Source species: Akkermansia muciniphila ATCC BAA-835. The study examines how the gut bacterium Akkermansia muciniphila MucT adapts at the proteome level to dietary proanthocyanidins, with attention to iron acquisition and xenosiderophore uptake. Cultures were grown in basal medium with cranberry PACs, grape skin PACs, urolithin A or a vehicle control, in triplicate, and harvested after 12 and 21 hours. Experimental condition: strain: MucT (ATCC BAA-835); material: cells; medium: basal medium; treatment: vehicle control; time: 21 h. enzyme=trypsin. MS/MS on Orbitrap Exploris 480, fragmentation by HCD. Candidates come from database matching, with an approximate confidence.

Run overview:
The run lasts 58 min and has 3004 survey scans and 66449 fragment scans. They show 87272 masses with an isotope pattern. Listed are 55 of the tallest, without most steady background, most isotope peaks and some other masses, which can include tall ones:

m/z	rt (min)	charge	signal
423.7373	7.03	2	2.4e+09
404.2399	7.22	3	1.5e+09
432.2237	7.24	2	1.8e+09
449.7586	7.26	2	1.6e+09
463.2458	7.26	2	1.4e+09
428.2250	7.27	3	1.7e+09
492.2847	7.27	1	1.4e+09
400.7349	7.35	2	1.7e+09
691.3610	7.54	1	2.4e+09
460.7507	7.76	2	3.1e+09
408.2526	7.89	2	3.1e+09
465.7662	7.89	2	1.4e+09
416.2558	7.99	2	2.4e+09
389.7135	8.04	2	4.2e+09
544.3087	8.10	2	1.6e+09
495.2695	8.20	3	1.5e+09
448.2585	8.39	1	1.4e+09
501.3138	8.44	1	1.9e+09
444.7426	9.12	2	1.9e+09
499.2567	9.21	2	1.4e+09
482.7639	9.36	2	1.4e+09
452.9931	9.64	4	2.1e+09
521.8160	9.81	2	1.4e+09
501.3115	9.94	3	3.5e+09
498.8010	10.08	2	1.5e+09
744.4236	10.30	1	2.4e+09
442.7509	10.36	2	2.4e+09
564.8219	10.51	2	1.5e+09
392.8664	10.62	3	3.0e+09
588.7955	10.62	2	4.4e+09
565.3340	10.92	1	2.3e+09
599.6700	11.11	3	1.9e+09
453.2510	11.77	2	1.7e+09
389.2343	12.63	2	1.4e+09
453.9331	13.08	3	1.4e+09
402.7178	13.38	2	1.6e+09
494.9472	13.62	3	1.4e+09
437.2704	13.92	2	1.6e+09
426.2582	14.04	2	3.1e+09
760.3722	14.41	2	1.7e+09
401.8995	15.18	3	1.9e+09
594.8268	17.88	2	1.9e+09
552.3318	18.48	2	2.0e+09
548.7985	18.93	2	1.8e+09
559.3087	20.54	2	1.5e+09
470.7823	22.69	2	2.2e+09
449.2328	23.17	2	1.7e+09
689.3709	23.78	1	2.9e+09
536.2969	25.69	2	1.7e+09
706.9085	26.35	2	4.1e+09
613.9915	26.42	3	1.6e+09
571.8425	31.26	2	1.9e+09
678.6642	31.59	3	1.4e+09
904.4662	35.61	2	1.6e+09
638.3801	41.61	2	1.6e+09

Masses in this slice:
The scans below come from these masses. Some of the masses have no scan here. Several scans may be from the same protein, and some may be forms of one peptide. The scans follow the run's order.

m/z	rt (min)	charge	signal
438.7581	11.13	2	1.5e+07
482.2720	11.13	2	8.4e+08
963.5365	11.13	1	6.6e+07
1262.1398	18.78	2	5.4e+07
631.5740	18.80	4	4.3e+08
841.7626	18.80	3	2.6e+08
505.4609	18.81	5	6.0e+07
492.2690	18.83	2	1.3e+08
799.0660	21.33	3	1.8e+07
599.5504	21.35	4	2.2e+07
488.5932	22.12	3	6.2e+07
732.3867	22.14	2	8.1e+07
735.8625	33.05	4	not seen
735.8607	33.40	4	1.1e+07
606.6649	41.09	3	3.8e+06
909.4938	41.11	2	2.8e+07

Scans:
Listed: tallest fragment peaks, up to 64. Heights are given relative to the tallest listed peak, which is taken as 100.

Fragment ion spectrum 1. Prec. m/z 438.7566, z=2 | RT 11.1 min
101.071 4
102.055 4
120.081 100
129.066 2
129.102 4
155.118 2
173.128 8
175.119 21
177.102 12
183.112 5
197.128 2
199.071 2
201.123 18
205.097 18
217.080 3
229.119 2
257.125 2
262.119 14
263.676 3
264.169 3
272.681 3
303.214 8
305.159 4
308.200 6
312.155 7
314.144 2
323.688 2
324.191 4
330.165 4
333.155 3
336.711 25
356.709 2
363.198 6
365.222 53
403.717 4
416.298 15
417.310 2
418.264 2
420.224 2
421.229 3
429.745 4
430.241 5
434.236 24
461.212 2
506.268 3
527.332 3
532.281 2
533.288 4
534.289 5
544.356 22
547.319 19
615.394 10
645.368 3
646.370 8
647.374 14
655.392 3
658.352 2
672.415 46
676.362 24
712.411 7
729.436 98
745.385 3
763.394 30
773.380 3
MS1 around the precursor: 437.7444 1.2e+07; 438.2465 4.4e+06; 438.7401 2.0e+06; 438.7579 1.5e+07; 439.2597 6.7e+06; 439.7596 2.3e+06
Peptide candidates:
  FGGAQLKR, probability 99%
Protein: succinate dehydrogenase (Amuc_0985, B2UQS9)
Annotated peaks: imm(Q) = 101.071, imm(F) = 120.081, internal-GA = 129.066, y1 = 175.119, a2 = 177.102, b2 = 205.097, internal-GAQ = 257.125, b3 = 262.119, y4-NH3 2+ = 264.169, y4 2+ = 272.681, y2 = 303.214, a4 = 305.159, y5 2+ = 308.200, internal-GGAQ = 314.144, b4 = 333.155, y6 2+ = 336.711, y7-NH3 2+ = 356.709, y7 2+ = 365.222, y3 = 416.298, p-NH3 2+ = 430.241, b5 = 461.212, y4-NH3 = 527.332, y4 = 544.356, y5 = 615.394, y6-NH3 = 655.392, y6 = 672.415, y7-NH3 = 712.411, y7 = 729.436

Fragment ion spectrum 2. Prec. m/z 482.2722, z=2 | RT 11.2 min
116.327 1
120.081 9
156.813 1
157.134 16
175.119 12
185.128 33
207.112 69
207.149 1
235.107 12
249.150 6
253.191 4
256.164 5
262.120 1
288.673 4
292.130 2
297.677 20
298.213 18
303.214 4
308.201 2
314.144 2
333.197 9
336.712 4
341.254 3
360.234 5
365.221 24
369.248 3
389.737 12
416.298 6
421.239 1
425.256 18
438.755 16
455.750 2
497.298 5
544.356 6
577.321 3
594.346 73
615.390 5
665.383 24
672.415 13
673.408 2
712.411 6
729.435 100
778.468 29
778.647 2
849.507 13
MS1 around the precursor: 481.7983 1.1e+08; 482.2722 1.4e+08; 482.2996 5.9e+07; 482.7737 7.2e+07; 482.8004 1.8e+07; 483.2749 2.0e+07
Against scan 1, this peptide measures about 87.03 Da heavier. The two peak together, so the shorter may have broken off the longer in the ion source. The peaks in common include that scan's y3, y4, y5, y5 2+, y6, y6 2+, y7 and y7 2+. Moved by the same mass: scan 1's b2 to 292.130 (b3 here).
Peptide candidates:
  SFGGAQLKR, probability 99%
Protein: succinate dehydrogenase (Amuc_0985, B2UQS9)
Annotated peaks: imm(F) = 120.081, y1 = 175.119, a2 = 207.112, b2 = 235.107, internal-FGG = 262.120, b3 = 292.130, y2 = 303.214, y5 2+ = 308.201, internal-GGAQ = 314.144, y6 2+ = 336.712, y7 2+ = 365.221, y3 = 416.298, y8 2+ = 438.755, y4 = 544.356, y5 = 615.390, y6 = 672.415, y7-NH3 = 712.411, y7 = 729.435

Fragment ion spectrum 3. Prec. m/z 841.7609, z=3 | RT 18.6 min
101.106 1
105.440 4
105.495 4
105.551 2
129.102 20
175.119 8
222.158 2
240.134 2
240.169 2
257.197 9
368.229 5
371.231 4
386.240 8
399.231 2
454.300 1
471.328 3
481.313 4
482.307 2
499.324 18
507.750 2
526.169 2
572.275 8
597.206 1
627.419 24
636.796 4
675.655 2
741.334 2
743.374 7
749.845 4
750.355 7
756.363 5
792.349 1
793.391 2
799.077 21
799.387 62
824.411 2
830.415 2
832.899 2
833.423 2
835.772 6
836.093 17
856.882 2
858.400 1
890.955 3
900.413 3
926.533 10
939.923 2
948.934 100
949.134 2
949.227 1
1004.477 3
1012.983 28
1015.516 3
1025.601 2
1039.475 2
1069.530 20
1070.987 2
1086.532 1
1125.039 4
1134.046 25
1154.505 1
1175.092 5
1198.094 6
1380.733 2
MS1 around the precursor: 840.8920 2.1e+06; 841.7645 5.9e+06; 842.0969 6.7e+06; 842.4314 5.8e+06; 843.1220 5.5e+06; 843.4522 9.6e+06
Peptide candidates:
  KKEIKPSDVPEEERDYYLER, probability 99%
Protein: succinate dehydrogenase (Amuc_0985, B2UQS9)
Annotated peaks: a1 = 101.106, b2 2+ = 129.102, y1 = 175.119, b2-NH3 = 240.169, b2 = 257.197, b3-H2O = 368.229, internal-KEI = 371.231, b3 = 386.240, y3-H2O = 399.231, a4 = 471.328, b4-H2O = 481.313, b4 = 499.324, y7 2+ = 507.750, y8 2+ = 572.275, b5 = 627.419, y9 2+ = 636.796, y11-NH3 2+ = 741.334, y5 = 743.374, y11 2+ = 749.845, y18 3+ = 756.363, p-NH3 3+ = 836.093, y6 = 858.400, b15 2+ = 890.955, y14 2+ = 900.413, b8 = 926.533, y15-H2O 2+ = 939.923, y15 2+ = 948.934, y16-NH3 2+ = 1004.477, y16 2+ = 1012.983, b9 = 1025.601, y17 2+ = 1069.530, y18-H2O 2+ = 1125.039, y18 2+ = 1134.046, b19 2+ = 1175.092, y19 2+ = 1198.094, b12 = 1380.733

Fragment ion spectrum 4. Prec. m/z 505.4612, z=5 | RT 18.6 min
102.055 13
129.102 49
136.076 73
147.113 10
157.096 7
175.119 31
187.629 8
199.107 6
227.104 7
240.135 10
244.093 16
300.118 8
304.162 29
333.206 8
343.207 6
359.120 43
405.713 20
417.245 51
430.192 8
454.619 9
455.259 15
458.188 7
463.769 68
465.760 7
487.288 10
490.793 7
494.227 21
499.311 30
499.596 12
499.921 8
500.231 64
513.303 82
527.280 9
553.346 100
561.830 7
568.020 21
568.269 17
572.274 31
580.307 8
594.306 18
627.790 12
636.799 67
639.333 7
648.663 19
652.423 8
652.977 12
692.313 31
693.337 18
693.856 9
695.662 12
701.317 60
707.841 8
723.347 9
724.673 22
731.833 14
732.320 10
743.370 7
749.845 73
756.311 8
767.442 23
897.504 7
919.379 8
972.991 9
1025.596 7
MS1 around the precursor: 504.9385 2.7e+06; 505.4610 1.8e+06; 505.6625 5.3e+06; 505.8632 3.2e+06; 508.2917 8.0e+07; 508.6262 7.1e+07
The same neutral mass as scan 3, in a different charge state and at about the same time. Shared peaks include scan 3's b2 2+, b9, y1, y5, y8 2+, y9 2+ and y11 2+.
Peptide candidates:
  KKEIKPSDVPEEERDYYLER, probability 99%
Protein: succinate dehydrogenase (Amuc_0985, B2UQS9)
Annotated peaks: imm(E) = 102.055, b2 2+ = 129.102, imm(Y) = 136.076, y1 = 175.119, internal-PE-CO = 199.107, internal-PE = 227.104, internal-PSD = 300.118, y2 = 304.162, y3 = 417.245, b8-NH3 2+ = 455.259, b8 2+ = 463.769, y11 3+ = 500.231, b9 2+ = 513.303, b10 2+ = 561.830, y8 2+ = 572.274, y4 = 580.307, b15 3+ = 594.306, y9-H2O 2+ = 627.790, y9 2+ = 636.799, b16 3+ = 648.663, y10-H2O 2+ = 692.313, y10 2+ = 701.317, y5 = 743.370, y11 2+ = 749.845, internal-PEEERD = 756.311, b9 = 1025.596

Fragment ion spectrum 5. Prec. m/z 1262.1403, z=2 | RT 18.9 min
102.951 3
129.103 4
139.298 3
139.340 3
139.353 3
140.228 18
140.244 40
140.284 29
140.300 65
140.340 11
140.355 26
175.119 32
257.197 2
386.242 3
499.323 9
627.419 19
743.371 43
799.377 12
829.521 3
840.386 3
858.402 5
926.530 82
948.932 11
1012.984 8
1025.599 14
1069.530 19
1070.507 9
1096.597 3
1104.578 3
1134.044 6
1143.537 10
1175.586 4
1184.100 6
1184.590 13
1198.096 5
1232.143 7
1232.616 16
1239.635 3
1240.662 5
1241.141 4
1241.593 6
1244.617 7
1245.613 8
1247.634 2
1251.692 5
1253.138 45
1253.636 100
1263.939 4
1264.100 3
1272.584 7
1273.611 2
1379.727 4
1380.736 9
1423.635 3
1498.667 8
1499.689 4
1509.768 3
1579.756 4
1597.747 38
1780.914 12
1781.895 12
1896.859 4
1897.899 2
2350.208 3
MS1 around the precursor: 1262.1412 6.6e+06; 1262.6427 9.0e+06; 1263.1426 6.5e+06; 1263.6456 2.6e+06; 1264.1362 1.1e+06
Same neutral mass as scan 4, in a different charge state and at about the same time. The peaks in common include that scan's b9, y1 and y5.
Peptide candidates:
  KKEIKPSDVPEEERDYYLER, probability 99%
Protein: succinate dehydrogenase (Amuc_0985, B2UQS9)
Annotated peaks: y1 = 175.119, b2 = 257.197, b3 = 386.242, b4 = 499.323, b5 = 627.419, y5 = 743.371, y12 2+ = 799.377, y6-H2O = 840.386, y6 = 858.402, b8 = 926.530, y15 2+ = 948.932, y16 2+ = 1012.984, b9 = 1025.599, y17 2+ = 1069.530, y18 2+ = 1134.044, y8 = 1143.537, y19 2+ = 1198.096, b11 = 1251.692, p-H2O 2+ = 1253.138, p-NH3 2+ = 1253.636, y9 = 1272.584, b12 = 1380.736, y11 = 1498.667, b13 = 1509.768, y12 = 1597.747, b15 = 1780.914, y15 = 1896.859

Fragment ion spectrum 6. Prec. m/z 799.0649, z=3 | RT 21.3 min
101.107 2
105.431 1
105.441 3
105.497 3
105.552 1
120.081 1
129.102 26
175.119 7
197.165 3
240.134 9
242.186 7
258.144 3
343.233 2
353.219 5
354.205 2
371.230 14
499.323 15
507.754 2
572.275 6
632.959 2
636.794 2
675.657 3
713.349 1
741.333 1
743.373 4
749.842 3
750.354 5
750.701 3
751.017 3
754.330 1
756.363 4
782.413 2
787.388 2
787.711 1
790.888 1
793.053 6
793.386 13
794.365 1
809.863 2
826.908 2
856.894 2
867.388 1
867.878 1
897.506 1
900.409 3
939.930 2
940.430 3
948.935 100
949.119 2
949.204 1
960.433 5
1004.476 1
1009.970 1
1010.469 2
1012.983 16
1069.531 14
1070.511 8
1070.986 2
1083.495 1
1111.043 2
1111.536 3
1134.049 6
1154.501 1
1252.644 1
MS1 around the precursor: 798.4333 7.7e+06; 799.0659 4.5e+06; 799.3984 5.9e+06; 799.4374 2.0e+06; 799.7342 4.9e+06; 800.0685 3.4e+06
Relative to scan 3, this peptide measures about 128.09 Da lighter. Recurring here: scan 3's y9 2+, y11 2+, y14 2+, y15 2+, y16 2+, y17 2+, y18 2+ and y18 3+. Moved by the same mass: scan 3's b3 to 258.144 (b2 here), b4 to 371.230 (b3 here), b5 to 499.323 (b4 here), b9 to 897.506 (b8 here), b12 to 1252.644 (b11 here).
Peptide candidates:
  KEIKPSDVPEEERDYYLER, probability 99%
Protein: succinate dehydrogenase (Amuc_0985, B2UQS9)
Annotated peaks: a1 = 101.107, y1 = 175.119, b2-H2O = 240.134, internal-IK = 242.186, b2 = 258.144, a3 = 343.233, b3-H2O = 353.219, b3-NH3 = 354.205, b3 = 371.230, b4 = 499.323, y7 2+ = 507.754, y8 2+ = 572.275, y9 2+ = 636.794, y16 3+ = 675.657, y17 3+ = 713.349, y11-NH3 2+ = 741.333, y5 = 743.373, y11 2+ = 749.842, y18 3+ = 756.363, p-H2O 3+ = 793.053, p-NH3 3+ = 793.386, b14 2+ = 826.908, y13 2+ = 856.894, b8 = 897.506, y14 2+ = 900.409, y15-H2O 2+ = 939.930, y15-NH3 2+ = 940.430, y15 2+ = 948.935, y16-NH3 2+ = 1004.476, y16 2+ = 1012.983, y17 2+ = 1069.531, b18 2+ = 1111.043, b18 2+ isotope = 1111.536, y18 2+ = 1134.049, b11 = 1252.644

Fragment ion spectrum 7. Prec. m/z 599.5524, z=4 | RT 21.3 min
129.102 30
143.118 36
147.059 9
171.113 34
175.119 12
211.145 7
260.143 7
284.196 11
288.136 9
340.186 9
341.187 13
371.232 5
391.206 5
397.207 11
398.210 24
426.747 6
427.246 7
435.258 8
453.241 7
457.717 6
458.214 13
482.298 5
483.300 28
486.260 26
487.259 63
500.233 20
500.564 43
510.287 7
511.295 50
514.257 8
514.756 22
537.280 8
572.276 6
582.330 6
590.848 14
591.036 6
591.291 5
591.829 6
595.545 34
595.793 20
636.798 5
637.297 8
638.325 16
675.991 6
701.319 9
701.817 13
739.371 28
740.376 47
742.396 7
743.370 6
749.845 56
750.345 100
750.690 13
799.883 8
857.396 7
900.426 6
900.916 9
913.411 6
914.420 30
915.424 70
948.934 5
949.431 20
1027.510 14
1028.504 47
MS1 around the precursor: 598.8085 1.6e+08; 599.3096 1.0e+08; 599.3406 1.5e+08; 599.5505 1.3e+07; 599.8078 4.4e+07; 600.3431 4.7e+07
Same neutral mass as scan 6, in a different charge state and at about the same time. The peaks in common include scan 6's b3, y1, y5, y8 2+, y9 2+, y11 2+ and y15 2+.
Peptide candidates:
  KEIKPSDVPEEERDYYLER, probability 90%
Protein: succinate dehydrogenase (Amuc_0985, B2UQS9)
Annotated peaks: y1 = 175.119, b3 = 371.232, b7-NH3 2+ = 391.206, b4-NH3 = 482.298, y11 3+ = 500.233, y8 2+ = 572.276, y9 2+ = 636.798, y10 2+ = 701.319, y10 2+ isotope = 701.817, y5 = 743.370, y11 2+ = 749.845, y11 2+ isotope = 750.345, y15 2+ = 948.934

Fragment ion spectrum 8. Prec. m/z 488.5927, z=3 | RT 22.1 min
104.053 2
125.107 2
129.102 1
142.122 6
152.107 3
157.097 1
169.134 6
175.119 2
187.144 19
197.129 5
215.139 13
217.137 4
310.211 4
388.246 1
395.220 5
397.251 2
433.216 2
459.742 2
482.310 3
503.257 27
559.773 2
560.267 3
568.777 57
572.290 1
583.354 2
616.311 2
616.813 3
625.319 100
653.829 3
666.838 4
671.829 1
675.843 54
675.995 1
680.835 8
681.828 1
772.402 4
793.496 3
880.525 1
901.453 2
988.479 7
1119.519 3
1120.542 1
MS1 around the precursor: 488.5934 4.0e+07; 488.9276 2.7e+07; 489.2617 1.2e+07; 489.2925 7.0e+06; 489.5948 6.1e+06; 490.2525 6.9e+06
Peptide candidates:
  LTLMSESLRNSGR, probability 99%
Protein: succinate dehydrogenase (Amuc_0985, B2UQS9)
Annotated peaks: imm(M) = 104.053, y1 = 175.119, a2 = 187.144, b2-H2O = 197.129, b2 = 215.139, b3-H2O = 310.211, y7 2+ = 395.220, y4 = 433.216, y8 2+ = 459.742, y9 2+ = 503.257, y10-H2O 2+ = 559.773, y10-NH3 2+ = 560.267, y10 2+ = 568.777, y5-NH3 = 572.290, y11-H2O 2+ = 616.311, b11 2+ = 616.813, y11 2+ = 625.319, y12-H2O 2+ = 666.838, y12 2+ = 675.843, y7-NH3 = 772.402, y8-NH3 = 901.453, y9-NH3 = 988.479, y10-NH3 = 1119.519

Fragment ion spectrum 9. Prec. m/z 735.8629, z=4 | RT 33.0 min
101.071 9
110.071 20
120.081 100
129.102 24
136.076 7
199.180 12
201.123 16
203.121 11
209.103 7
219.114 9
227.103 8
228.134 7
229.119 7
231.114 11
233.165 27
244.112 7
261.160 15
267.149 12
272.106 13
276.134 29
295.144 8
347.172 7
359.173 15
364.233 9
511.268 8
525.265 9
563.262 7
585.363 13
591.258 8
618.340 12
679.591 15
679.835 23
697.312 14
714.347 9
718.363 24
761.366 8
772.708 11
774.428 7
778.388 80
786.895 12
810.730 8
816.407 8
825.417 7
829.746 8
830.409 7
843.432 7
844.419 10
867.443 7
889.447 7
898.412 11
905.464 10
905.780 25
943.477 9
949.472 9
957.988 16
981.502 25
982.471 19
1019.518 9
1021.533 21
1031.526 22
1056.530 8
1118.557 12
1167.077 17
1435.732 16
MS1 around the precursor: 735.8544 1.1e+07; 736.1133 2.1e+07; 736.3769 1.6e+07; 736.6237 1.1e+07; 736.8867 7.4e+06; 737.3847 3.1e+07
Peptide candidates:
  GAFFANPC[Propionamide]FTQIHPTCIPVKGDYQSK, probability 90%
Protein: succinate dehydrogenase (Amuc_0985, B2UQS9)
Annotated peaks: a2 = 101.071, imm(H) = 110.071, imm(F) = 120.081, y1-H2O = 129.102, imm(Y) = 136.076, internal-AF = 219.114, internal-PC[Propionamide]-CO = 244.112, internal-FF-CO = 267.149, internal-PC[Propionamide] = 272.106, b3 = 276.134, internal-FF = 295.144, y9 2+ = 511.268, y4 = 525.265, b6-NH3 = 591.258, y6 = 697.312, y13 2+ = 718.363, internal-PC[Propionamide]FTQI = 761.366, y20 3+ = 778.388, y14 2+ = 786.895, y21 3+ = 816.407, y7 = 825.417, y15 2+ = 843.432, y17-NH3 2+ = 949.472, y17 2+ = 957.988, y9 = 1021.533, y18 2+ = 1031.526, y19 2+ = 1118.557, y20 2+ = 1167.077, y13 = 1435.732

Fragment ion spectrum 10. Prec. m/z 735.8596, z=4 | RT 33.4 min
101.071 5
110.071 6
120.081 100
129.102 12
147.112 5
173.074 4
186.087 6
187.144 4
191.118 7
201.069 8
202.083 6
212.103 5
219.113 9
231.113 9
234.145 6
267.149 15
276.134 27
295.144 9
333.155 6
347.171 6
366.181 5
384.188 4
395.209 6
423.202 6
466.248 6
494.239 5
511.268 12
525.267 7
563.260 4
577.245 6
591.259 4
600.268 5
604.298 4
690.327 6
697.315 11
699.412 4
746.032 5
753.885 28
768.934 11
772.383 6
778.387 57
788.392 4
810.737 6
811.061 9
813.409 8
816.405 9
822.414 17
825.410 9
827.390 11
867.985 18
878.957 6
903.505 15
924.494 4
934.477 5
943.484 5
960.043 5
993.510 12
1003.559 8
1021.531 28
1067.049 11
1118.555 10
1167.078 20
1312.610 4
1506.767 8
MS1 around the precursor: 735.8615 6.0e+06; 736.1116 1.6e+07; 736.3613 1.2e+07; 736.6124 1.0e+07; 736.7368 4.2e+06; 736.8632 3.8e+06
The same precursor as scan 9 and at about the same time. A modification may sit on another residue here, which would move the fragments between the two sites. Recurring here: that scan's y6, y7, y9, y9 2+, y19 2+, y20 2+, y20 3+ and y21 3+.
Peptide candidates:
  GAFFANPCFTQIHPTC[Propionamide]IPVKGDYQSK, probability 70%
  something else, probability 30%
Protein: succinate dehydrogenase (Amuc_0985, B2UQS9), if the peptide is right
Annotated peaks: a2 = 101.071, imm(H) = 110.071, imm(F) = 120.081, y1-H2O = 129.102, y1 = 147.112, internal-PC-CO = 173.074, internal-AN = 186.087, internal-AF-CO = 191.118, internal-PC = 201.069, internal-NP = 212.103, internal-AF = 219.113, y2 = 234.145, internal-FF-CO = 267.149, b3 = 276.134, internal-FF = 295.144, internal-FAN = 333.155, internal-AFF = 366.181, a4 = 395.209, b4 = 423.202, a5 = 466.248, b5 = 494.239, y9 2+ = 511.268, y4 = 525.267, internal-PCFTQ = 577.245, b6-NH3 = 591.259, internal-PCFTQI = 690.327, y6 = 697.315, y19 3+ = 746.032, y13 2+ = 753.885, y20 3+ = 778.387, y14-H2O 2+ = 813.409, y21 3+ = 816.405, y14 2+ = 822.414, y7 = 825.410, y15 2+ = 878.957, y16-NH3 2+ = 934.477, y17 2+ = 993.510, y9 = 1021.531, y18 2+ = 1067.049, y19 2+ = 1118.555, y20 2+ = 1167.078, y13 = 1506.767

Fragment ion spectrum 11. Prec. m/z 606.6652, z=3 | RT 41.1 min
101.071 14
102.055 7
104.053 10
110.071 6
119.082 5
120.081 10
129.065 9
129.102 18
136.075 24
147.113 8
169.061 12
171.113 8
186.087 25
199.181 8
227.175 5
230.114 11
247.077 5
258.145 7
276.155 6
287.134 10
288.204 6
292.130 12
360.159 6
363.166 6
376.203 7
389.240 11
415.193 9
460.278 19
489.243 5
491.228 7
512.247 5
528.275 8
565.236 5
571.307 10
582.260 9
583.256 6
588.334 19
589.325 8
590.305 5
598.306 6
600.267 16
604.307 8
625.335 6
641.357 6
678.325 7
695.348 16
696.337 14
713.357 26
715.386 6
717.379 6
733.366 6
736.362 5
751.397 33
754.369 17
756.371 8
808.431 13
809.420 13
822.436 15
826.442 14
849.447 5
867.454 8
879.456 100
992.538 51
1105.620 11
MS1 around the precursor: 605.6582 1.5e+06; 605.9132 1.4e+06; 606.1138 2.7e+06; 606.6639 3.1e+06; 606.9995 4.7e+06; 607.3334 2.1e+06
Peptide candidates:
  GQTGQQLLLGAYQALEK, probability 99%
Protein: succinate dehydrogenase (Amuc_0985, B2UQS9)
Annotated peaks: imm(Q) = 101.071, imm(E) = 102.055, internal-GA = 129.065, y1-H2O = 129.102, imm(Y) = 136.075, y1 = 147.113, b2-NH3 = 169.061, internal-LG = 171.113, b2 = 186.087, internal-LL-CO = 199.181, internal-LL = 227.175, internal-QT = 230.114, y2-H2O = 258.145, y2 = 276.155, b3 = 287.134, internal-YQ = 292.130, internal-AYQ = 363.166, y6 2+ = 376.203, y3 = 389.240, internal-QTGQ = 415.193, y4 = 460.278, y5-NH3 = 571.307, b6-H2O = 582.260, y5 = 588.334, b7-H2O = 695.348, b7-NH3 = 696.337, b7 = 713.357, y6 = 751.397, b8-H2O = 808.431, b8-NH3 = 809.420, y7 = 822.436, b8 = 826.442, y8 = 879.456, y9 = 992.538, y10 = 1105.620

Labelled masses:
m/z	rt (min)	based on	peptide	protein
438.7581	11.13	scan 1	FGGAQLKR	succinate dehydrogenase (B2UQS9)
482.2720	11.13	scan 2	SFGGAQLKR	succinate dehydrogenase (B2UQS9)
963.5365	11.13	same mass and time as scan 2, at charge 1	SFGGAQLKR	succinate dehydrogenase (B2UQS9)
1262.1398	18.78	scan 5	KKEIKPSDVPEEERDYYLER	succinate dehydrogenase (B2UQS9)
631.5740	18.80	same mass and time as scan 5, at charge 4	KKEIKPSDVPEEERDYYLER	succinate dehydrogenase (B2UQS9)
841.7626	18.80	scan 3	KKEIKPSDVPEEERDYYLER	succinate dehydrogenase (B2UQS9)
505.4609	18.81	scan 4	KKEIKPSDVPEEERDYYLER	succinate dehydrogenase (B2UQS9)
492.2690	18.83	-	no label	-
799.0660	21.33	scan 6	KEIKPSDVPEEERDYYLER	succinate dehydrogenase (B2UQS9)
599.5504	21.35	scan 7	KEIKPSDVPEEERDYYLER	succinate dehydrogenase (B2UQS9)
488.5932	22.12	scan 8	LTLMSESLRNSGR	succinate dehydrogenase (B2UQS9)
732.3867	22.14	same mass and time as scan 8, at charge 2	LTLMSESLRNSGR	succinate dehydrogenase (B2UQS9)
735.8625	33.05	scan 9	GAFFANPC[Propionamide]FTQIHPTCIPVKGDYQSK	succinate dehydrogenase (B2UQS9)
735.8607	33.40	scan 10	GAFFANPCFTQIHPTC[Propionamide]IPVKGDYQSK (uncertain)	succinate dehydrogenase (B2UQS9), if the peptide is right
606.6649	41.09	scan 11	GQTGQQLLLGAYQALEK	succinate dehydrogenase (B2UQS9)
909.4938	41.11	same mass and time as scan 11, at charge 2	GQTGQQLLLGAYQALEK	succinate dehydrogenase (B2UQS9)

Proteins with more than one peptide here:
- Scans 1, 2, 3, 4, 5, 6, 7, 8, 9 and 11: 7 peptides of succinate dehydrogenase (Amuc_0985, B2UQS9). These scans cover residues 154-162, 168-184, 262-300 and 315-334 of its 652 residues. Scan 10 may belong here too.